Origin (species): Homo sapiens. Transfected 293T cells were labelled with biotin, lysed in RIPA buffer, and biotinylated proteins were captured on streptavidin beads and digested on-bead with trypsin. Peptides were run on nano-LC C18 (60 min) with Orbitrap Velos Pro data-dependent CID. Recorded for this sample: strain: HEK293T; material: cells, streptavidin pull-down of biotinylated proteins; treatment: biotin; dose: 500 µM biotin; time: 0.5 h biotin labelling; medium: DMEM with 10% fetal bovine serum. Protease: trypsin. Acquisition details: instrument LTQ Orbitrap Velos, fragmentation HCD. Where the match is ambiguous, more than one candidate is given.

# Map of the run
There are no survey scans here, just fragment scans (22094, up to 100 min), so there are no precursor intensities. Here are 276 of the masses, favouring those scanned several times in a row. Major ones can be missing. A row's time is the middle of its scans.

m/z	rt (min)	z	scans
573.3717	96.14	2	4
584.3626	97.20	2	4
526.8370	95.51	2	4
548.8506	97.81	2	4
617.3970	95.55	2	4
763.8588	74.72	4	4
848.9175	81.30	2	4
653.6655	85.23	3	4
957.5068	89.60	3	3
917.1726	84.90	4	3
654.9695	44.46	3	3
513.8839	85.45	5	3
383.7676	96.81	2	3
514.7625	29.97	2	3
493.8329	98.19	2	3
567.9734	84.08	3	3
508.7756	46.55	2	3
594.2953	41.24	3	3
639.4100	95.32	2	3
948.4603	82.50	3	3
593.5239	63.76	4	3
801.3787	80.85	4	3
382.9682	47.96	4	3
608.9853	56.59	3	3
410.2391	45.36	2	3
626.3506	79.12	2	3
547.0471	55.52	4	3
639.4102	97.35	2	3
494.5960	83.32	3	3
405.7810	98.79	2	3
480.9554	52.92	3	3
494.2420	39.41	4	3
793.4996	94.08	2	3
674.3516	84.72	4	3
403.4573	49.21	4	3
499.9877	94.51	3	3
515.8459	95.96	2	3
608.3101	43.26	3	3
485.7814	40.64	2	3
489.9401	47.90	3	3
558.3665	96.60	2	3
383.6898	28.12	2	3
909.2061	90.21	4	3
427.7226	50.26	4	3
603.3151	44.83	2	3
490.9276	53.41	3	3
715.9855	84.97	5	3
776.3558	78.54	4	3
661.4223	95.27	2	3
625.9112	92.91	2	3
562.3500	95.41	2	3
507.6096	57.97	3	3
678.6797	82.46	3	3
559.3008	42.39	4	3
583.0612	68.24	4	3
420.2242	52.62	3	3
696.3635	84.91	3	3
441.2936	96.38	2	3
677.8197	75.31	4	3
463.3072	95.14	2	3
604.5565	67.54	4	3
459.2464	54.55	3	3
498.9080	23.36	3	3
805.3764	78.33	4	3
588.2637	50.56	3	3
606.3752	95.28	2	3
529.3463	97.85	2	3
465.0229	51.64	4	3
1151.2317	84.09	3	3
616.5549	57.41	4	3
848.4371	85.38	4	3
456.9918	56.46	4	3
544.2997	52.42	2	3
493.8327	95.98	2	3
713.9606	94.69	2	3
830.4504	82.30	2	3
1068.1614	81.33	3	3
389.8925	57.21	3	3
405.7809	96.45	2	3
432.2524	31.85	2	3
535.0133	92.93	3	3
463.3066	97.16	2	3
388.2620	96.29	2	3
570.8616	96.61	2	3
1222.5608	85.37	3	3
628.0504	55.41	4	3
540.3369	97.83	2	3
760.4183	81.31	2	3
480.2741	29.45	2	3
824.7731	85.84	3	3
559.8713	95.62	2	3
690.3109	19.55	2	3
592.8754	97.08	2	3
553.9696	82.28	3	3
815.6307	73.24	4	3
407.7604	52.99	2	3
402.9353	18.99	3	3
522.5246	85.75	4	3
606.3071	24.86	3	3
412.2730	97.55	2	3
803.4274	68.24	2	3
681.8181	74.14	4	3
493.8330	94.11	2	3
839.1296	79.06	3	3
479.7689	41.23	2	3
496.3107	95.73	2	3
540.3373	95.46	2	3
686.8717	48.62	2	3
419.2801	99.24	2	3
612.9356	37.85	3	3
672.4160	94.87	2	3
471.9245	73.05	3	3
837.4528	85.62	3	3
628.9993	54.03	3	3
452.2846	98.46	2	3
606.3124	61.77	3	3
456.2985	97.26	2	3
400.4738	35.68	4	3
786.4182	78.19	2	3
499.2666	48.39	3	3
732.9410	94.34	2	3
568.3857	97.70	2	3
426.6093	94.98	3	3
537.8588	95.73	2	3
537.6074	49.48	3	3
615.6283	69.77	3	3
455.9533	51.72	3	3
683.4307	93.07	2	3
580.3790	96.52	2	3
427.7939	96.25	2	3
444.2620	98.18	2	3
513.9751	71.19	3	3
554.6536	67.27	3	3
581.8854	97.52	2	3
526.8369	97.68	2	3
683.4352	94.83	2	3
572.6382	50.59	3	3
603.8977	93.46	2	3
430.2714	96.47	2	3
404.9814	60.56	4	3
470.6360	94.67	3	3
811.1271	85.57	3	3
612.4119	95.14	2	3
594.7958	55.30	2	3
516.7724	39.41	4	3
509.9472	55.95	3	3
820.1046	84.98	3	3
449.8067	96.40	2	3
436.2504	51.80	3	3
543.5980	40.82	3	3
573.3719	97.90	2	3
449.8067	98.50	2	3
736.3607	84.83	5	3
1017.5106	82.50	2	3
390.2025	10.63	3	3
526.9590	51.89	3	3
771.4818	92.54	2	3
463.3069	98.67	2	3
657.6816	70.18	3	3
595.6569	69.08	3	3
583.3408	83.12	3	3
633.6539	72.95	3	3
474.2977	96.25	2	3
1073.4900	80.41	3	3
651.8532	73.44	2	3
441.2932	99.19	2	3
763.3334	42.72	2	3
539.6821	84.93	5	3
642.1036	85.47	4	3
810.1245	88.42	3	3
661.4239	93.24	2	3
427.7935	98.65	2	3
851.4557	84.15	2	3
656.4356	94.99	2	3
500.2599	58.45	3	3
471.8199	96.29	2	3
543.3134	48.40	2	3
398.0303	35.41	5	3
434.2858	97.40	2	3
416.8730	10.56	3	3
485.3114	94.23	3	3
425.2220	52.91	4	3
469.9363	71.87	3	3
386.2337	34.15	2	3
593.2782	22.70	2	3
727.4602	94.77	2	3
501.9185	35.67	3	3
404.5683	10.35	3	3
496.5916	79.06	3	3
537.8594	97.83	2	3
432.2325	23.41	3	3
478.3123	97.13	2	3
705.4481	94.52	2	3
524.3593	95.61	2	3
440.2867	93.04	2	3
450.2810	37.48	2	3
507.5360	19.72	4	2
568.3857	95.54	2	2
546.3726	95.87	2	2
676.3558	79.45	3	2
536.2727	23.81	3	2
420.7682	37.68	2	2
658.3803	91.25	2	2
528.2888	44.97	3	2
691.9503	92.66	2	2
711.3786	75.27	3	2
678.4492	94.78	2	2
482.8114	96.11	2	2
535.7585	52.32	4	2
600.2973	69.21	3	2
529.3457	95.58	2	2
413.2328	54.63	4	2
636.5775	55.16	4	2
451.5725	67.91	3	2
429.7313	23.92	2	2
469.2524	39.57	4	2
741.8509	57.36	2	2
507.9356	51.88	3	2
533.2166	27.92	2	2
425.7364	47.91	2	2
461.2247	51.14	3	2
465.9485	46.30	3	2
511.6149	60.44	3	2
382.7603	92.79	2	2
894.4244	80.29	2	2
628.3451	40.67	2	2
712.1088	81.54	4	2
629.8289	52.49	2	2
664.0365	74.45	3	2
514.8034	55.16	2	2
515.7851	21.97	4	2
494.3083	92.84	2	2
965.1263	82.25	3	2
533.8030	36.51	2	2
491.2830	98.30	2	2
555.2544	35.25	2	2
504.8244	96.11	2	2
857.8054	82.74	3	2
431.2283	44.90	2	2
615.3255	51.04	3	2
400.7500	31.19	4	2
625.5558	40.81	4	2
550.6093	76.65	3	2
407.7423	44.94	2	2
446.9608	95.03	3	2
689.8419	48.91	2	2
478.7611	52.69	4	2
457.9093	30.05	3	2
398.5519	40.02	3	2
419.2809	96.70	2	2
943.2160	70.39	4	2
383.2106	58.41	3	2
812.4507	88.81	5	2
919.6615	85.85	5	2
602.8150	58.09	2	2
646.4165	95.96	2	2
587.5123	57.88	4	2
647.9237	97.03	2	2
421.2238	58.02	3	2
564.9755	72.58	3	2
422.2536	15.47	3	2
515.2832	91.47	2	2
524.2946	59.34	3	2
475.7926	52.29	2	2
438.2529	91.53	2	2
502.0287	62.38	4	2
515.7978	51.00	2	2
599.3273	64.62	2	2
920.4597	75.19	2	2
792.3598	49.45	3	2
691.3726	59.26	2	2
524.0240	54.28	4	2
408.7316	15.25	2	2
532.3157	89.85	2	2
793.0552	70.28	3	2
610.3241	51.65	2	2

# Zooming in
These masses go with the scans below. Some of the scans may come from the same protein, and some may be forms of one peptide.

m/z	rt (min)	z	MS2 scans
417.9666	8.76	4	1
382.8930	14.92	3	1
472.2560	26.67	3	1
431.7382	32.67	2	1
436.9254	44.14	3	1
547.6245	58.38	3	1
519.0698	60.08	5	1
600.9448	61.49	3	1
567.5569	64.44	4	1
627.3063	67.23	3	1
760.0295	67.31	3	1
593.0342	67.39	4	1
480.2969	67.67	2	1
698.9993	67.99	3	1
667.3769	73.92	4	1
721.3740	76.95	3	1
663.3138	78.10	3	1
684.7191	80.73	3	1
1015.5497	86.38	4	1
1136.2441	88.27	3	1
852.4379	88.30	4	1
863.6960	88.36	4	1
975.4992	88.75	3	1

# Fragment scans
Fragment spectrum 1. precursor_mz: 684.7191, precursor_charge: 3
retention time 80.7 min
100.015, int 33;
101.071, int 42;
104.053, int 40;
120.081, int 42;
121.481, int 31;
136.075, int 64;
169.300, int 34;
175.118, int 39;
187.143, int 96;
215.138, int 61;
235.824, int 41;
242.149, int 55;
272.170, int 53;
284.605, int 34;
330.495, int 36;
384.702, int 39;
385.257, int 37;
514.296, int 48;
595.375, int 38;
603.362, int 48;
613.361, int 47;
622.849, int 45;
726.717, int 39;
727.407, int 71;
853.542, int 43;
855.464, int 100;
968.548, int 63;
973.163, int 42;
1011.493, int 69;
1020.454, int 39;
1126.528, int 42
Best candidate: LTLASQTNAALLQNVELPR [confident, 99%]
Protein: Nuclear receptor coactivator 6 (NCOA6, Q14686)
Peak labels: 101.07 (Imm-Q), 175.12 (y1), 187.14 (a2), 215.14 (b2), 242.15 (int. LQ), 272.17 (y2), 385.26 (y3), 514.30 (y4), 613.36 (y5), 727.41 (y6), 855.46 (y7), 968.55 (y8)

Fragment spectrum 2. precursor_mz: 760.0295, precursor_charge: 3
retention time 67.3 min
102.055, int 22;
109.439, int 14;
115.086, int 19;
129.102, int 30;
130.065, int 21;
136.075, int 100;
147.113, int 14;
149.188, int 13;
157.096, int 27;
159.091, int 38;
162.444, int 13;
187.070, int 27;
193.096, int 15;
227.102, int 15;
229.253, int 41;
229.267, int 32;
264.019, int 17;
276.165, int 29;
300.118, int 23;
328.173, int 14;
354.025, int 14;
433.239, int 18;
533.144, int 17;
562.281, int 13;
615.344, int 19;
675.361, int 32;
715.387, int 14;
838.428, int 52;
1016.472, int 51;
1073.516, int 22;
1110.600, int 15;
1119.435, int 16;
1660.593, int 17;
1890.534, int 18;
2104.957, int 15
Best candidate: KMQASPEYQDYVYLEGTQK [probable, 90%]
Protein: Rho GTPase-activating protein 35 (ARHGAP35, Q9NRY4)
Peak labels: 102.06 (Imm-E), 129.10 (y1-H2O), 136.08 (Imm-Y), 147.11 (y1), 433.24 (y4), 562.28 (y5), 675.36 (y6), 838.43 (y7)

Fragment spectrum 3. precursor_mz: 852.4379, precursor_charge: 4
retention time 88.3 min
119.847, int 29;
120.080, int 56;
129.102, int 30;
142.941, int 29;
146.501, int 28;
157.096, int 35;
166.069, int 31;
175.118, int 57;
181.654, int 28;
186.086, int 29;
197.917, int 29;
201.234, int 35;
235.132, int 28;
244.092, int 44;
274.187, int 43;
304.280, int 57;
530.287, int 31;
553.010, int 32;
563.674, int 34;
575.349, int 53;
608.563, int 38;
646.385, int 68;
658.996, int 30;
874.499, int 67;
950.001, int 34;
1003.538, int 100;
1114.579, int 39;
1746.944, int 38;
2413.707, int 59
Best candidate: GADMSVPDEKGNPPLWLALANNLEDIASTLVR [possible, 60%]
Protein: Rabankyrin-5 (ANKFY1, Q9P2R3), if the peptide is right
Peak labels: 175.12 (y1), 244.09 (b3), 274.19 (y2), 575.35 (y5), 646.39 (y6), 874.50 (y8), 1003.54 (y9)

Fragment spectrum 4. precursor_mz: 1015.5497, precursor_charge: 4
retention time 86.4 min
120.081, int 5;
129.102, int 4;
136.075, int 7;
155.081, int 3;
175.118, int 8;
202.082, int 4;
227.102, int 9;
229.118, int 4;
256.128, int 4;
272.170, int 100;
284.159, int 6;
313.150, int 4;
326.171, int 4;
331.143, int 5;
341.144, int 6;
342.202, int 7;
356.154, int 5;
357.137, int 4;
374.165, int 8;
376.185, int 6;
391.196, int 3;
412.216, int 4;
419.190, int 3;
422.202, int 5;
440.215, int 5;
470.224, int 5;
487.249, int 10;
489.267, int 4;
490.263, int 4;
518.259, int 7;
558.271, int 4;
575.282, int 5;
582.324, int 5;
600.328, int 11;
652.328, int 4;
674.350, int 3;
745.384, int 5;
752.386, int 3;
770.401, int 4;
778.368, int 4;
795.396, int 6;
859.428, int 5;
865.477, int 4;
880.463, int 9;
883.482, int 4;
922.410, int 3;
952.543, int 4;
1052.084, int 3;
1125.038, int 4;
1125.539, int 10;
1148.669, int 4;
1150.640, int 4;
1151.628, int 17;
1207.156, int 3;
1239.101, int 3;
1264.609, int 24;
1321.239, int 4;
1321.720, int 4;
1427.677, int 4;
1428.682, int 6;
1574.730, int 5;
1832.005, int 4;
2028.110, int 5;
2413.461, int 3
Best candidate: NSTALISTIPGTYVGVANPVPASLLLNKDPNLGLNRDPR with an M+1 precursor [possible, 50%]
Protein: BCL-6 corepressor-like protein 1 (BCORL1, Q5H9F3), if the peptide is right
Peak labels: 136.08 (Imm-Y), 155.08 (int. PG), 175.12 (y1), 202.08 (b2), 256.13 (int. PGT), 272.17 (y2), 356.15 (b4-H2O), 357.14 (b4-NH3), 374.17 (b4), 419.19 (int. PGTY), 440.22 (int. DPNL), 470.22 (b5-NH3), 487.25 (b5), 518.26 (int. PGTYV), 575.28 (int. PGTYVG), 582.32 (b6-H2O), 600.33 (b6), 770.40 (b8-H2O), 883.48 (b9-H2O), 1052.08 (y19++), 1151.63 (y10), 1207.16 (y22++)

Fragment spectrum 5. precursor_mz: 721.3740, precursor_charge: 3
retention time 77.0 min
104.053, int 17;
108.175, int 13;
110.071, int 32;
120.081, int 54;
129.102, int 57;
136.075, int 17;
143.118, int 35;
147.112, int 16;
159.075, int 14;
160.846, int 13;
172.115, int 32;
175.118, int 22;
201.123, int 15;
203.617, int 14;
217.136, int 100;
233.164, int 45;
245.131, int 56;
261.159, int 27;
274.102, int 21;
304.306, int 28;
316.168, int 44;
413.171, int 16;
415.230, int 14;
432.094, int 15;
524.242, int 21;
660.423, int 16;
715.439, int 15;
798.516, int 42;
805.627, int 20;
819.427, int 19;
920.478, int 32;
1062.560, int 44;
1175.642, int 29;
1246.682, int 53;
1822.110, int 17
Best candidate: MIAVC(cam)QNVALSAEDKLLMR [probable, 90%]
Protein: Large ribosomal subunit protein uL10m (MRPL10, Q7Z7H8)
Peak labels: 104.05 (Imm-M), 159.08 (int. SA), 175.12 (y1), 201.12 (int. LS), 217.14 (a2), 245.13 (b2), 316.17 (b3), 415.23 (b4), 660.42 (y5), 920.48 (b17-NH3++), 1062.56 (y9), 1175.64 (y10), 1246.68 (y11)

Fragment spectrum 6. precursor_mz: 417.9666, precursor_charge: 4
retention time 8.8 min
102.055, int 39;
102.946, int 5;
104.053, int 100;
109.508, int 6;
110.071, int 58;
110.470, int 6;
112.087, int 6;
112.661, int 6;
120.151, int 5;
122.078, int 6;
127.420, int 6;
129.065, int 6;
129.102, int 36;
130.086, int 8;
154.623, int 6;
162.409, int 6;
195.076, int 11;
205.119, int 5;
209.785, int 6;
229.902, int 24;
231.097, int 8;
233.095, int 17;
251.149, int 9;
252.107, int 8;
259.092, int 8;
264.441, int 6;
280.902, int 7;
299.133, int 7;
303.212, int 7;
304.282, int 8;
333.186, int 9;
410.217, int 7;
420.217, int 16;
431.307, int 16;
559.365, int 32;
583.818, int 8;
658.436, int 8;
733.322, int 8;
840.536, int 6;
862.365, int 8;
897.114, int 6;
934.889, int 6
Best candidate: MEELHNQEVQKRK [probable, 90%]
Protein: Non-POU domain-containing octamer-binding protein (NONO, Q15233)
Peak labels: 102.06 (Imm-E), 104.05 (Imm-M), 110.07 (Imm-H), 112.09 (Imm-R-NH3), 129.10 (y1-H2O), 130.09 (y1-NH3), 231.10 (int. EE-CO), 233.10 (a2), 251.15 (int. LH), 252.11 (int. HN), 259.09 (int. EE), 303.21 (y2), 431.31 (y3), 559.37 (y4), 583.82 (y9++), 658.44 (y5)

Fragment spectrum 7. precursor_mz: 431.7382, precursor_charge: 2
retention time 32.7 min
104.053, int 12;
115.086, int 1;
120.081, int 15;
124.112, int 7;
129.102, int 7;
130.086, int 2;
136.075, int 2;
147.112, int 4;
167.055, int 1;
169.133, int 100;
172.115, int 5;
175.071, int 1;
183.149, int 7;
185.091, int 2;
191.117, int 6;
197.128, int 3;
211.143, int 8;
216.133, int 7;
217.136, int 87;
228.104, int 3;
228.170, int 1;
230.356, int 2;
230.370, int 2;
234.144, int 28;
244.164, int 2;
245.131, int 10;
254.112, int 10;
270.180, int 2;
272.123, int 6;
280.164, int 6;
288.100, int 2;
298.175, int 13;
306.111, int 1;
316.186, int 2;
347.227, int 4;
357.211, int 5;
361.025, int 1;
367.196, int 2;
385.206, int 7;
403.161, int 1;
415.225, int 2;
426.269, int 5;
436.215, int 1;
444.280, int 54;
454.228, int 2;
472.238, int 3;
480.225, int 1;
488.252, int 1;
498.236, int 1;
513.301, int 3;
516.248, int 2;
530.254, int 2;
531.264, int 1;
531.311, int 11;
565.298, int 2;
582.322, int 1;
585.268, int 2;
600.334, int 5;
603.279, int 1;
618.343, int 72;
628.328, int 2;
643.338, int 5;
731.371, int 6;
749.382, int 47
Best candidate: IMSSPLSK [confident, 99%]
Protein: Large ribosomal subunit protein uL24 (RPL26, P61254) (or a close relative)
Peak labels: 104.05 (Imm-M), 129.10 (y1-H2O), 130.09 (y1-NH3), 147.11 (y1), 175.07 (int. SS), 183.15 (int. PL-CO), 185.09 (int. SP), 211.14 (int. PL), 216.13 (y2-H2O), 217.14 (a2), 234.14 (y2), 245.13 (b2), 254.11 (int. SSP-H2O), 272.12 (int. SSP), 280.16 (int. SPL-H2O), 288.10 (int. MSS-H2O), 298.18 (int. SPL), 306.11 (int. MSS), 347.23 (y3), 385.21 (int. SSPL), 403.16 (int. MSSP), 426.27 (y4-H2O), 444.28 (y4), 488.25 (a5), 498.24 (b5-H2O), 513.30 (y5-H2O), 516.25 (b5), 531.31 (y5), 600.33 (y6-H2O), 618.34 (y6), 731.37 (y7-H2O), 749.38 (y7)

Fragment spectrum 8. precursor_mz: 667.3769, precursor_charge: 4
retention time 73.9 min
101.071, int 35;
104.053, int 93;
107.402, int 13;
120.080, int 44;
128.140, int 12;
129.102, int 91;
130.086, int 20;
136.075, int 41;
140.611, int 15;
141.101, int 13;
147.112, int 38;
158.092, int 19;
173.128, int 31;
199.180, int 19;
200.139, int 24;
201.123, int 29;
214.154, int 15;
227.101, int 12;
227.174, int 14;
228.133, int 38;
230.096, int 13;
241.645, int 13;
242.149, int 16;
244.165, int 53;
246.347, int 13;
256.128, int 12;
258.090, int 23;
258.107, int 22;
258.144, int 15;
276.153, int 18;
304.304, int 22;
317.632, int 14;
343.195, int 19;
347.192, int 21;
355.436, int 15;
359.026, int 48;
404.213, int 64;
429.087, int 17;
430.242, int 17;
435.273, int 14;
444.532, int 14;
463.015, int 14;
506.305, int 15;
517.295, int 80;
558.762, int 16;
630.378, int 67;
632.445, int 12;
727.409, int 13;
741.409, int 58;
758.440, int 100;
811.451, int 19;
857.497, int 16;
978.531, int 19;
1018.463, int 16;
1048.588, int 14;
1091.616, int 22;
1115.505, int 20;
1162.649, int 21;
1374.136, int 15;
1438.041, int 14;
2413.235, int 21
Best candidate: LIAHAGSLTNLAKYPASTVQILGAEK [confident, 99%]
Protein: Nucleolar protein 56 (NOP56, O00567)
Peak labels: 101.07 (Imm-Q), 129.10 (y1-H2O), 130.09 (y1-NH3), 136.08 (Imm-Y), 147.11 (y1), 173.13 (int. SL-CO), 199.18 (a2), 200.14 (int. AK), 201.12 (int. SL), 214.15 (int. QI-CO), 227.17 (b2), 228.13 (int. NL), 242.15 (int. QI), 256.13 (int. PAS), 258.11 (int. GAE), 258.14 (y2-H2O), 276.15 (y2), 347.19 (y3), 404.21 (y4), 435.27 (b4), 506.31 (b5), 517.30 (y5), 630.38 (y6), 727.41 (b14++), 741.41 (y7-NH3), 758.44 (y7), 811.45 (b16++), 857.50 (y8), 978.53 (b10), 1091.62 (b11), 1162.65 (b12)

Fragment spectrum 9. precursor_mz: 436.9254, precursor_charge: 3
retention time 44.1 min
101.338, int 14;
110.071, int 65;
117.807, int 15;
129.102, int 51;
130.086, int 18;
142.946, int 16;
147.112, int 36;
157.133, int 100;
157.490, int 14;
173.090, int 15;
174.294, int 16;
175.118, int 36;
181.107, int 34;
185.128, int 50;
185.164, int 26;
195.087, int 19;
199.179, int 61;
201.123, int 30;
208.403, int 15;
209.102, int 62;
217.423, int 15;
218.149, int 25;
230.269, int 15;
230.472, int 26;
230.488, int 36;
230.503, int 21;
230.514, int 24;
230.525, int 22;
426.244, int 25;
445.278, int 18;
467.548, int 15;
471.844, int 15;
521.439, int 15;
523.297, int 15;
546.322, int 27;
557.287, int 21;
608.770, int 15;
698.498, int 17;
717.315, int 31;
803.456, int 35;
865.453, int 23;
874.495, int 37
Best candidate: LIAHAGSLTNLAK [confident, 99%]
Protein: Nucleolar protein 56 (NOP56, O00567)
Peak labels: 110.07 (Imm-H), 129.10 (y1-H2O), 130.09 (y1-NH3), 147.11 (y1), 199.18 (a2), 201.12 (y2-NH3), 218.15 (y2), 445.28 (y4), 546.32 (y5), 803.46 (y8), 874.50 (y9)

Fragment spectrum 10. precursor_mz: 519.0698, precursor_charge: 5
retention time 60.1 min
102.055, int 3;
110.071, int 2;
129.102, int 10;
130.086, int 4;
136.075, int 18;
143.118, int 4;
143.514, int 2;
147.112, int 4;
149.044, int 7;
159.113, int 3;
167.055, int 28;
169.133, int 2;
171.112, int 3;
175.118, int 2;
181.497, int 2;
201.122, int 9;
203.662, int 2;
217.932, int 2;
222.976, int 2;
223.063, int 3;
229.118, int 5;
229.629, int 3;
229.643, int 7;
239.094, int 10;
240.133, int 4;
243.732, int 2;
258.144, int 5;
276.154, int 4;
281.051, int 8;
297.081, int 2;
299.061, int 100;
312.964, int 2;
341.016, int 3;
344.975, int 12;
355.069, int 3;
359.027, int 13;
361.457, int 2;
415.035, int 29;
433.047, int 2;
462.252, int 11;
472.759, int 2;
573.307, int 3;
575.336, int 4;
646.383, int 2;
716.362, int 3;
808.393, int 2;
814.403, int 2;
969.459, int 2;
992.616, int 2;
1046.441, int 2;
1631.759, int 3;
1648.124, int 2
Best candidate: YGFREGQGLGKHEQGLSTALSVEK [possible, 60%]
Protein: Splicing factor 45 (RBM17, Q96I25), if the peptide is right
Peak labels: 102.06 (Imm-E), 110.07 (Imm-H), 129.10 (y1-H2O), 130.09 (y1-NH3), 136.08 (Imm-Y), 147.11 (y1), 258.14 (y2-H2O), 276.15 (y2), 462.25 (y4), 575.34 (y5), 646.38 (y6)

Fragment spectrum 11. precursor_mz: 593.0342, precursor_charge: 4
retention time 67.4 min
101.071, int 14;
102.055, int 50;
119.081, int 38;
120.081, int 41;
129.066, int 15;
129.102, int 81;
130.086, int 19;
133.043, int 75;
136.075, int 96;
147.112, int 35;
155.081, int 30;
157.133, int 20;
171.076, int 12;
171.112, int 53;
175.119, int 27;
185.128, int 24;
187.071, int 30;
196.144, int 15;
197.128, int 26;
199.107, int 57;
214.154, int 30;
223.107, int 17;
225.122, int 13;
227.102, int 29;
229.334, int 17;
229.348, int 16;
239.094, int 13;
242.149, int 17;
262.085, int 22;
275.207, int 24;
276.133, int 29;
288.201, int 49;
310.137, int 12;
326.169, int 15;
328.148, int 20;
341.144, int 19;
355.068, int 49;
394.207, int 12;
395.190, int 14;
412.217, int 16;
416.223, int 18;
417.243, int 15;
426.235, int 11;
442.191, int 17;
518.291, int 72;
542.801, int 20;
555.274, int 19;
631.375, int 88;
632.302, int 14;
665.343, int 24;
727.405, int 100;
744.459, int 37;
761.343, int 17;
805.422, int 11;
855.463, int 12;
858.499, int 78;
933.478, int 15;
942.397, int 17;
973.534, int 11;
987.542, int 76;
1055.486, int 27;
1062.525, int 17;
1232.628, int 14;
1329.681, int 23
Best candidate: KKIGFYFEVC(cam)GM(ox)M(ox)VESVNAK [possible, 40%]
Protein: Isoform 2 of Protocadherin gamma-A10 (PCDHGA10, Q9Y5H3-2), if the peptide is right
Peak labels: 102.06 (Imm-E), 120.08 (Imm-F), 129.10 (b2++), 130.09 (y1-NH3), 133.04 (Imm-C(cam)), 136.08 (Imm-Y), 147.11 (y1), 214.15 (b4++), 518.29 (y5)

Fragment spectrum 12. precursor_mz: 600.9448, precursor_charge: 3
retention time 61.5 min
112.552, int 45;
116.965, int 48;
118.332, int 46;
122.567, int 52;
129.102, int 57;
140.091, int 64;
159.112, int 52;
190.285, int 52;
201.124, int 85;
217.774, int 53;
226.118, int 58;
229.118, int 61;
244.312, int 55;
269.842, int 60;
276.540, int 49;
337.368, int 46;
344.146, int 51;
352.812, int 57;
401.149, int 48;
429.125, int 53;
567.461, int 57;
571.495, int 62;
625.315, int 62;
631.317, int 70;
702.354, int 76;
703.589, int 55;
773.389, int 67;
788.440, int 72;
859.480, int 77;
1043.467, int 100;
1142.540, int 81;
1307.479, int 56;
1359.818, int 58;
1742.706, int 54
Best candidate: IDDSEVVDATMHGNAAR [probable, 90%]
Protein: Histone-lysine N-methyltransferase 2A (KMT2A, Q03164)
Peak labels: 201.12 (a2), 229.12 (b2), 344.15 (b3), 625.32 (y6), 1043.47 (y10), 1142.54 (y11)

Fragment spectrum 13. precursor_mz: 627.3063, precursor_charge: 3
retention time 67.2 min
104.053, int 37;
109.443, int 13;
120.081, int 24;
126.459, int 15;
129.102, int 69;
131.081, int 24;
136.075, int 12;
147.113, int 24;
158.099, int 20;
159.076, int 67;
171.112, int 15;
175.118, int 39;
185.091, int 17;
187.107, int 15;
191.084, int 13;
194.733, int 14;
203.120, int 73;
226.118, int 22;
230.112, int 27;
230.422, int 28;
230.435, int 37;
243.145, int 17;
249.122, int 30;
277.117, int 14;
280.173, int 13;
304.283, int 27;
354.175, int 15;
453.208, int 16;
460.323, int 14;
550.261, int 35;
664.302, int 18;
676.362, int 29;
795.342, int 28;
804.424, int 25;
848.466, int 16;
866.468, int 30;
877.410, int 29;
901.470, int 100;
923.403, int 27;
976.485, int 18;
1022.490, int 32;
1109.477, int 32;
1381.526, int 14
Best candidate: TGASVLNKWQMNPYDR [confident, 99%]
Protein: ATP-dependent RNA helicase DDX1 (DDX1, Q92499)
Peak labels: 104.05 (Imm-M), 131.08 (a2), 136.08 (Imm-Y), 159.08 (b2), 175.12 (y1), 230.11 (b3), 453.21 (y3), 550.26 (y4), 664.30 (y5), 795.34 (y6), 923.40 (y7), 1109.48 (y8)

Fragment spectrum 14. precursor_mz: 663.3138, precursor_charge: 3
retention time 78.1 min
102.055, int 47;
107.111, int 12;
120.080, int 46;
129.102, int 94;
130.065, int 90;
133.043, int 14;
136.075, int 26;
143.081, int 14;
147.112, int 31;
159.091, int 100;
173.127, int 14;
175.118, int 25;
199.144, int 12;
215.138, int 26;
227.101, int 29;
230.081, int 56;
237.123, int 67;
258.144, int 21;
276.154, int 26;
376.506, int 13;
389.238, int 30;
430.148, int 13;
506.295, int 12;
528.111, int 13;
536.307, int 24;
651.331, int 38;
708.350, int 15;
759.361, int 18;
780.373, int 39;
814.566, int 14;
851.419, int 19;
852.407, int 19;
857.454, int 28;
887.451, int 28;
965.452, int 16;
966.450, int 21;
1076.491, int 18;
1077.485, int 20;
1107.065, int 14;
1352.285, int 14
Best candidate: TYKIDSWENAEDFLEK [confident, 99%]
Protein: Nucleolar GTP-binding protein 2 (GNL2, Q13823)
Peak labels: 102.06 (Imm-E), 120.08 (Imm-F), 129.10 (y1-H2O), 136.08 (Imm-Y), 147.11 (y1), 159.09 (Imm-W), 237.12 (a2), 258.14 (y2-H2O), 276.15 (y2), 389.24 (y3), 506.30 (b4), 536.31 (y4), 651.33 (y5), 708.35 (b6), 780.37 (y6), 851.42 (y7), 965.45 (y8), 1076.49 (y9-H2O), 1077.49 (y9-H2O isotope)

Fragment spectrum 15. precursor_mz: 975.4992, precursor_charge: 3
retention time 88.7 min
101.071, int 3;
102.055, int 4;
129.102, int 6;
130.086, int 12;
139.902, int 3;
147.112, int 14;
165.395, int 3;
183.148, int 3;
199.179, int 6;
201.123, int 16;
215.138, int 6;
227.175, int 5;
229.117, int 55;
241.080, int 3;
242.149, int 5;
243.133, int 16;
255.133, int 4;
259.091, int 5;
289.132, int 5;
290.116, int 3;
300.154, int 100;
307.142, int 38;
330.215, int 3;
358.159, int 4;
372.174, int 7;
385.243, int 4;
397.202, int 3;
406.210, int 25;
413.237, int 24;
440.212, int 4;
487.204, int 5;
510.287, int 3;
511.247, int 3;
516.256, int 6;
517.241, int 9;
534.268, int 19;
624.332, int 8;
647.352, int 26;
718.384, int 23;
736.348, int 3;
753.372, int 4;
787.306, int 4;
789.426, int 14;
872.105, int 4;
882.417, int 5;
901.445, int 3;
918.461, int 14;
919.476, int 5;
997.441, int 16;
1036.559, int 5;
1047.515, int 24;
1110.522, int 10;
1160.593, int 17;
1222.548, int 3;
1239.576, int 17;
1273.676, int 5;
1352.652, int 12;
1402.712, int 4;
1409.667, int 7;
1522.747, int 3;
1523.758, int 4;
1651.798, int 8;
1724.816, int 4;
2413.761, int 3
Best candidate: DLALPIGNELEEDLEILEEAALQVC(cam)K [confident, 99%]
Protein: E3 ubiquitin-protein ligase MYCBP2 (MYCBP2, O75592)
Peak labels: 101.07 (Imm-Q), 102.06 (Imm-E), 129.10 (y1-H2O), 130.09 (y1-NH3), 147.11 (y1), 199.18 (int. IL-CO), 201.12 (a2), 215.14 (int. EL-CO), 227.18 (int. IL), 229.12 (b2), 241.08 (int. EE-H2O), 242.15 (int. LQ), 243.13 (int. EL), 259.09 (int. EE), 289.13 (y2-H2O), 290.12 (y2-NH3), 300.15 (b3), 307.14 (y2), 358.16 (int. EDL), 372.17 (int. ELE), 385.24 (a4), 406.21 (y3), 413.24 (b4), 487.20 (int. LEED), 510.29 (b5), 511.25 (int. PIGNE), 516.26 (y4-H2O), 517.24 (y4-NH3), 534.27 (y4), 624.33 (int. PIGNEL), 647.35 (y5), 718.38 (y6), 789.43 (y7), 901.45 (y8-NH3), 918.46 (y8), 1036.56 (b10), 1047.52 (y9), 1160.59 (y10), 1273.68 (y11), 1402.71 (y12), 1409.67 (b13), 1522.75 (b14), 1523.76 (b14 isotope), 1651.80 (b15)

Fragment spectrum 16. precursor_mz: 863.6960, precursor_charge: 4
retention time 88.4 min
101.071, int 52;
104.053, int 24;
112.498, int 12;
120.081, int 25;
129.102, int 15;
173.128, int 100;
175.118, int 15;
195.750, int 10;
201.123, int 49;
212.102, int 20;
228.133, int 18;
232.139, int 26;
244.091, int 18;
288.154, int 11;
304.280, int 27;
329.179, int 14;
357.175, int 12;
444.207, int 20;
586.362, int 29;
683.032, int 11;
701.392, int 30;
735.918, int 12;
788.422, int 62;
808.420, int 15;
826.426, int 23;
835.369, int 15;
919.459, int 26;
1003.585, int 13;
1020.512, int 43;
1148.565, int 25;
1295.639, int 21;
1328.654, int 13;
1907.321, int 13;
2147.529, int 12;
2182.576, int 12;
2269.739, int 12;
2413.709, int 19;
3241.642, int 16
Best candidate: TVQDLTSVVQTLLQQMQDKFQTMSDQIIGR [probable, 90%]
Protein: Heat shock factor-binding protein 1 (HSBP1, O75506)
Peak labels: 101.07 (Imm-Q), 104.05 (Imm-M), 120.08 (Imm-F), 173.13 (a2), 175.12 (y1), 201.12 (b2), 228.13 (int. VQ), 232.14 (y2), 244.09 (int. QD), 288.15 (int. TSV), 329.18 (b3), 357.18 (int. QDL), 444.21 (b4), 586.36 (y5), 701.39 (y6), 788.42 (y7), 826.43 (b8-H2O), 919.46 (y8), 1020.51 (y9), 1148.57 (y10), 1295.64 (y11)

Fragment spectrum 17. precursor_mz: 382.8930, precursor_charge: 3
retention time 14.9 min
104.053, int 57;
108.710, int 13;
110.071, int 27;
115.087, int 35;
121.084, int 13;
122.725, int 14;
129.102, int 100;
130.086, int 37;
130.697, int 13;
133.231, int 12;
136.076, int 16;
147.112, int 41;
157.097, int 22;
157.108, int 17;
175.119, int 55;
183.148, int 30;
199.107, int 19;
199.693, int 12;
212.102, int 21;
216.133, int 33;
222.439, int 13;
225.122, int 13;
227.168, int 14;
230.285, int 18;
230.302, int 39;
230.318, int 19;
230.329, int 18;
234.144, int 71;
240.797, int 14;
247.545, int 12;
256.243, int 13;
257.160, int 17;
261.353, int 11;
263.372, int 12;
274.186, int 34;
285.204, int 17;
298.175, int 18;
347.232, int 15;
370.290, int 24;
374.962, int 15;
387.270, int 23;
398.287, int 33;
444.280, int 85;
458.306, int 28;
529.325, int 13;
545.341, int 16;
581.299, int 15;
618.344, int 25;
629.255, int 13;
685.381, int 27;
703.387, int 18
Compared with scan 7, the neutral mass is about 284.20 Da heavier. Recurring here: scan 7's y1, y2, y3, y4 and y6. Shifted by that mass: scan 7's b2 to 529.33 (b4 here).
Best candidate: RKIMSSPLSK [confident, 99%]
Protein: Large ribosomal subunit protein uL24 (RPL26, P61254) (or a close relative)
Peak labels: 104.05 (Imm-M), 129.10 (y1-H2O), 130.09 (y1-NH3), 147.11 (y1), 216.13 (y2-H2O), 234.14 (y2), 285.20 (b2), 298.18 (int. SPL), 347.23 (y3), 370.29 (a3), 398.29 (b3), 444.28 (y4), 529.33 (b4), 618.34 (y6), 685.38 (b6-H2O), 703.39 (b6)

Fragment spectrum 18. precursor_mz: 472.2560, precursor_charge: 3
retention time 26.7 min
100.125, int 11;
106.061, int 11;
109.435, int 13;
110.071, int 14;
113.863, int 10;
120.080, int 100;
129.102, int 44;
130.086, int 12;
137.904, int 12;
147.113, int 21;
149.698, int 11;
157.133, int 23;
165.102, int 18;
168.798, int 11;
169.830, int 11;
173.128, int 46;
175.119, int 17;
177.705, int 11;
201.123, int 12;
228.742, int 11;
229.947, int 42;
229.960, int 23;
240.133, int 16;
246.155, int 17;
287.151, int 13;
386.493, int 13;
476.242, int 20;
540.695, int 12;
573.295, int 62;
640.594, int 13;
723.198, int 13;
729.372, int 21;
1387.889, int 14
Best candidate: AIEKGETLPTEAR [probable, 90%]
Protein: 5'-3' exoribonuclease 1 (XRN1, Q8IZH2)
Peak labels: 157.13 (a2), 175.12 (y1), 246.16 (y2), 287.15 (y5++), 476.24 (y4), 573.30 (y5), 729.37 (b7)

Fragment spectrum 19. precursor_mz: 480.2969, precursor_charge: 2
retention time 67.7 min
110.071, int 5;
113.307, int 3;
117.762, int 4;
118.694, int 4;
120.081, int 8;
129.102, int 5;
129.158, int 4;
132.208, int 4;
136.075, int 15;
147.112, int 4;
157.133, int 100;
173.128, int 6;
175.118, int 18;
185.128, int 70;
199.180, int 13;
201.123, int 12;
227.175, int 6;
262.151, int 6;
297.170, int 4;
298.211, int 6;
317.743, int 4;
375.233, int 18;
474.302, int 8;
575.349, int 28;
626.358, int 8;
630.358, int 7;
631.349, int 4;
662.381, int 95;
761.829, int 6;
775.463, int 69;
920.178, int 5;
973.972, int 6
Best candidate: ALLSTVLSR [confident, 99%]
Protein: BCL-6 corepressor-like protein 1 (BCORL1, Q5H9F3)
Peak labels: 157.13 (a2), 173.13 (int. LS-CO), 175.12 (y1), 185.13 (b2), 199.18 (int. LL-CO), 201.12 (int. LS), 227.18 (int. LL), 262.15 (y2), 298.21 (b3), 375.23 (y3), 474.30 (y4), 575.35 (y5), 662.38 (y6), 775.46 (y7)

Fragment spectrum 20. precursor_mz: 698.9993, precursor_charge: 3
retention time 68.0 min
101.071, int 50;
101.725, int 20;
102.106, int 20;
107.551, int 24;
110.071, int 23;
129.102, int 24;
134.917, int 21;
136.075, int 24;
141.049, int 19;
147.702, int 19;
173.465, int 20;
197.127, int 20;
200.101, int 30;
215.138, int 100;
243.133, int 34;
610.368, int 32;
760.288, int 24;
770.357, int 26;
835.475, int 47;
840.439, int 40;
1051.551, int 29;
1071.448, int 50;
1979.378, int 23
Best candidate: ELAQQVQQVADDYGKC(cam)SR [possible, 60%]
Protein: Probable ATP-dependent RNA helicase DDX17 (DDX17, Q92841), if the peptide is right
Peak labels: 101.07 (Imm-Q), 136.08 (Imm-Y), 215.14 (a2), 243.13 (b2), 770.36 (y6), 1071.45 (y9)

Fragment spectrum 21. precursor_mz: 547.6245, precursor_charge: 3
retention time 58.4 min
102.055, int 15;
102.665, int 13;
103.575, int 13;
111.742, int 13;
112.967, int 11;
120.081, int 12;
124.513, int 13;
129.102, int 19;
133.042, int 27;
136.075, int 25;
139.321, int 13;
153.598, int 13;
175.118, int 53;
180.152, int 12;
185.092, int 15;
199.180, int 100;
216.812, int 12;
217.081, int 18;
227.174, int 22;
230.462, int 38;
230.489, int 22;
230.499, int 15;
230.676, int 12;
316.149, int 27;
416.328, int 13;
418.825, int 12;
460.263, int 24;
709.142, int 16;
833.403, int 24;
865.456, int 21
Best candidate: no reliable match

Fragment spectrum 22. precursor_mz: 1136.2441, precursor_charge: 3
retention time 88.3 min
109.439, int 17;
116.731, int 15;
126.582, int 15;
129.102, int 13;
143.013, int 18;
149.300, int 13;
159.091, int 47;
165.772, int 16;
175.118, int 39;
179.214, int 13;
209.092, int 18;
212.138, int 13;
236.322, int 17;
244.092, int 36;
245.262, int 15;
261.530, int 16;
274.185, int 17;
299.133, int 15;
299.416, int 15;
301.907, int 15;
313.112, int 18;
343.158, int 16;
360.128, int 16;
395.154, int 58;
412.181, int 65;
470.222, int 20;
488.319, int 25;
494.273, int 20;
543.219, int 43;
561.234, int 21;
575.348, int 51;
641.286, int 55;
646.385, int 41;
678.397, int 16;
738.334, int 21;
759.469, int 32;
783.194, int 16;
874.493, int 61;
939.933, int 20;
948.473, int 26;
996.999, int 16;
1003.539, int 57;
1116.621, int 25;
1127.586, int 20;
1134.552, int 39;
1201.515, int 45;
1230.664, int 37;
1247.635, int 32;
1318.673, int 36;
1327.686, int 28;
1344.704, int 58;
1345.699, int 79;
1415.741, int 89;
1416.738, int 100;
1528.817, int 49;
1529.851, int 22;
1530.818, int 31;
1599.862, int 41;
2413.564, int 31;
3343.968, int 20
Best candidate: GADMSVPDEKGNPPLWLALANNLEDIASTLVR [confident, 99%]
Protein: Rabankyrin-5 (ANKFY1, Q9P2R3)
Peak labels: 159.09 (Imm-W), 175.12 (y1), 244.09 (b3), 274.19 (y2), 470.22 (int. PDEK), 488.32 (y4), 494.27 (int. PPLW), 543.22 (b6-H2O), 561.23 (b6), 575.35 (y5), 641.29 (int. PDEKGN), 646.39 (y6), 678.40 (int. PPLWLA), 759.47 (y7), 874.49 (y8), 1003.54 (y9), 1116.62 (y10), 1201.52 (b12), 1230.66 (y11), 1327.69 (y12-NH3), 1344.70 (y12), 1345.70 (y12 isotope), 1415.74 (y13), 1416.74 (y13 isotope), 1528.82 (y14), 1599.86 (y15)

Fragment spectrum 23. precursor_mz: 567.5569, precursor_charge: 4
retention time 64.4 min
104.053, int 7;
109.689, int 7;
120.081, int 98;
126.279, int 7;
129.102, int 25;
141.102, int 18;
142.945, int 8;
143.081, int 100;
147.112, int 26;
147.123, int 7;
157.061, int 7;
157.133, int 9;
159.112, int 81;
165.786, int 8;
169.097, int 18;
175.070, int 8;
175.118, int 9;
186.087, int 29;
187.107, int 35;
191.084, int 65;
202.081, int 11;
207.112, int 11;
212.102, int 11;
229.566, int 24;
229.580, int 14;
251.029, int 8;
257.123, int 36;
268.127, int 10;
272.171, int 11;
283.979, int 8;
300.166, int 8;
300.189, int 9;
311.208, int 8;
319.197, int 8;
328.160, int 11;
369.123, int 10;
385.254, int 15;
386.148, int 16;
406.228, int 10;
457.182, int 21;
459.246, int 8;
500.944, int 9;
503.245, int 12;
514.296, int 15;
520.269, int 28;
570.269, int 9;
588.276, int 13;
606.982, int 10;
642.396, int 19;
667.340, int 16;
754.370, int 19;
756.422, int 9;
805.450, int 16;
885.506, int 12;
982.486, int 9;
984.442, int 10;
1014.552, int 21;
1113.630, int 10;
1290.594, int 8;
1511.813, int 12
Best candidate: SMGGAAIAPPTSLVEKDKELPR [probable, 90%]
Protein: Splicing factor 45 (RBM17, Q96I25)
Peak labels: 104.05 (Imm-M), 175.12 (y1), 186.09 (int. GGA), 191.08 (a2), 257.12 (int. GGAA), 272.17 (y2), 300.19 (int. SLV), 385.25 (y3), 386.15 (b5-H2O), 457.18 (b6-H2O), 514.30 (y4), 570.27 (b7-H2O), 588.28 (b7), 642.40 (y5), 756.42 (y13++), 885.51 (y7), 1014.55 (y8), 1113.63 (y9)

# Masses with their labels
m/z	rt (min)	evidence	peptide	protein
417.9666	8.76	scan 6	MEELHNQEVQKRK	NONO
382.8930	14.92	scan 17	RKIMSSPLSK	RPL26 (or a close relative)
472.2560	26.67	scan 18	AIEKGETLPTEAR	XRN1
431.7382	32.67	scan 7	IMSSPLSK	RPL26 (or a close relative)
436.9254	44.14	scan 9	LIAHAGSLTNLAK	NOP56
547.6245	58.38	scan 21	unassigned	-
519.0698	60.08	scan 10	YGFREGQGLGKHEQGLSTALSVEK (uncertain)	RBM17, if the peptide is right
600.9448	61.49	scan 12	IDDSEVVDATMHGNAAR	KMT2A
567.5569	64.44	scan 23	SMGGAAIAPPTSLVEKDKELPR	RBM17
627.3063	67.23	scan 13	TGASVLNKWQMNPYDR	DDX1
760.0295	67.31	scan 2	KMQASPEYQDYVYLEGTQK	ARHGAP35
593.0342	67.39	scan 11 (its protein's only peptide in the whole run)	KKIGFYFEVC(cam)GM(ox)M(ox)VESVNAK (only a guess)	PCDHGA10, if the peptide is right (rests on one peptide)
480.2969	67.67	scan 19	ALLSTVLSR	BCORL1
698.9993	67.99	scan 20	ELAQQVQQVADDYGKC(cam)SR (uncertain)	DDX17, if the peptide is right
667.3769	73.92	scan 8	LIAHAGSLTNLAKYPASTVQILGAEK	NOP56
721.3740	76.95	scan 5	MIAVC(cam)QNVALSAEDKLLMR	MRPL10
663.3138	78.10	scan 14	TYKIDSWENAEDFLEK	GNL2
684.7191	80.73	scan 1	LTLASQTNAALLQNVELPR	NCOA6
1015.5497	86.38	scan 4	NSTALISTIPGTYVGVANPVPASLLLNKDPNLGLNRDPR with an M+1 precursor (only a guess)	BCORL1, if the peptide is right
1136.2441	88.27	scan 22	GADMSVPDEKGNPPLWLALANNLEDIASTLVR	ANKFY1
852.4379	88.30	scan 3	GADMSVPDEKGNPPLWLALANNLEDIASTLVR (uncertain)	ANKFY1, if the peptide is right
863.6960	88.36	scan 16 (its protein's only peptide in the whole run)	TVQDLTSVVQTLLQQMQDKFQTMSDQIIGR	HSBP1 (rests on one peptide)
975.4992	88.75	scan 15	DLALPIGNELEEDLEILEEAALQVC(cam)K	MYCBP2

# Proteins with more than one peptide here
- Scans 7 and 17: 2 peptides of Large ribosomal subunit protein uL24 (RPL26, P61254). These scans cover residues 27-36 of its 145 residues. Each could also come from a close relative.
- Scans 8 and 9: 2 peptides of Nucleolar protein 56 (NOP56, O00567). These scans cover residues 308-333 of its 594 residues.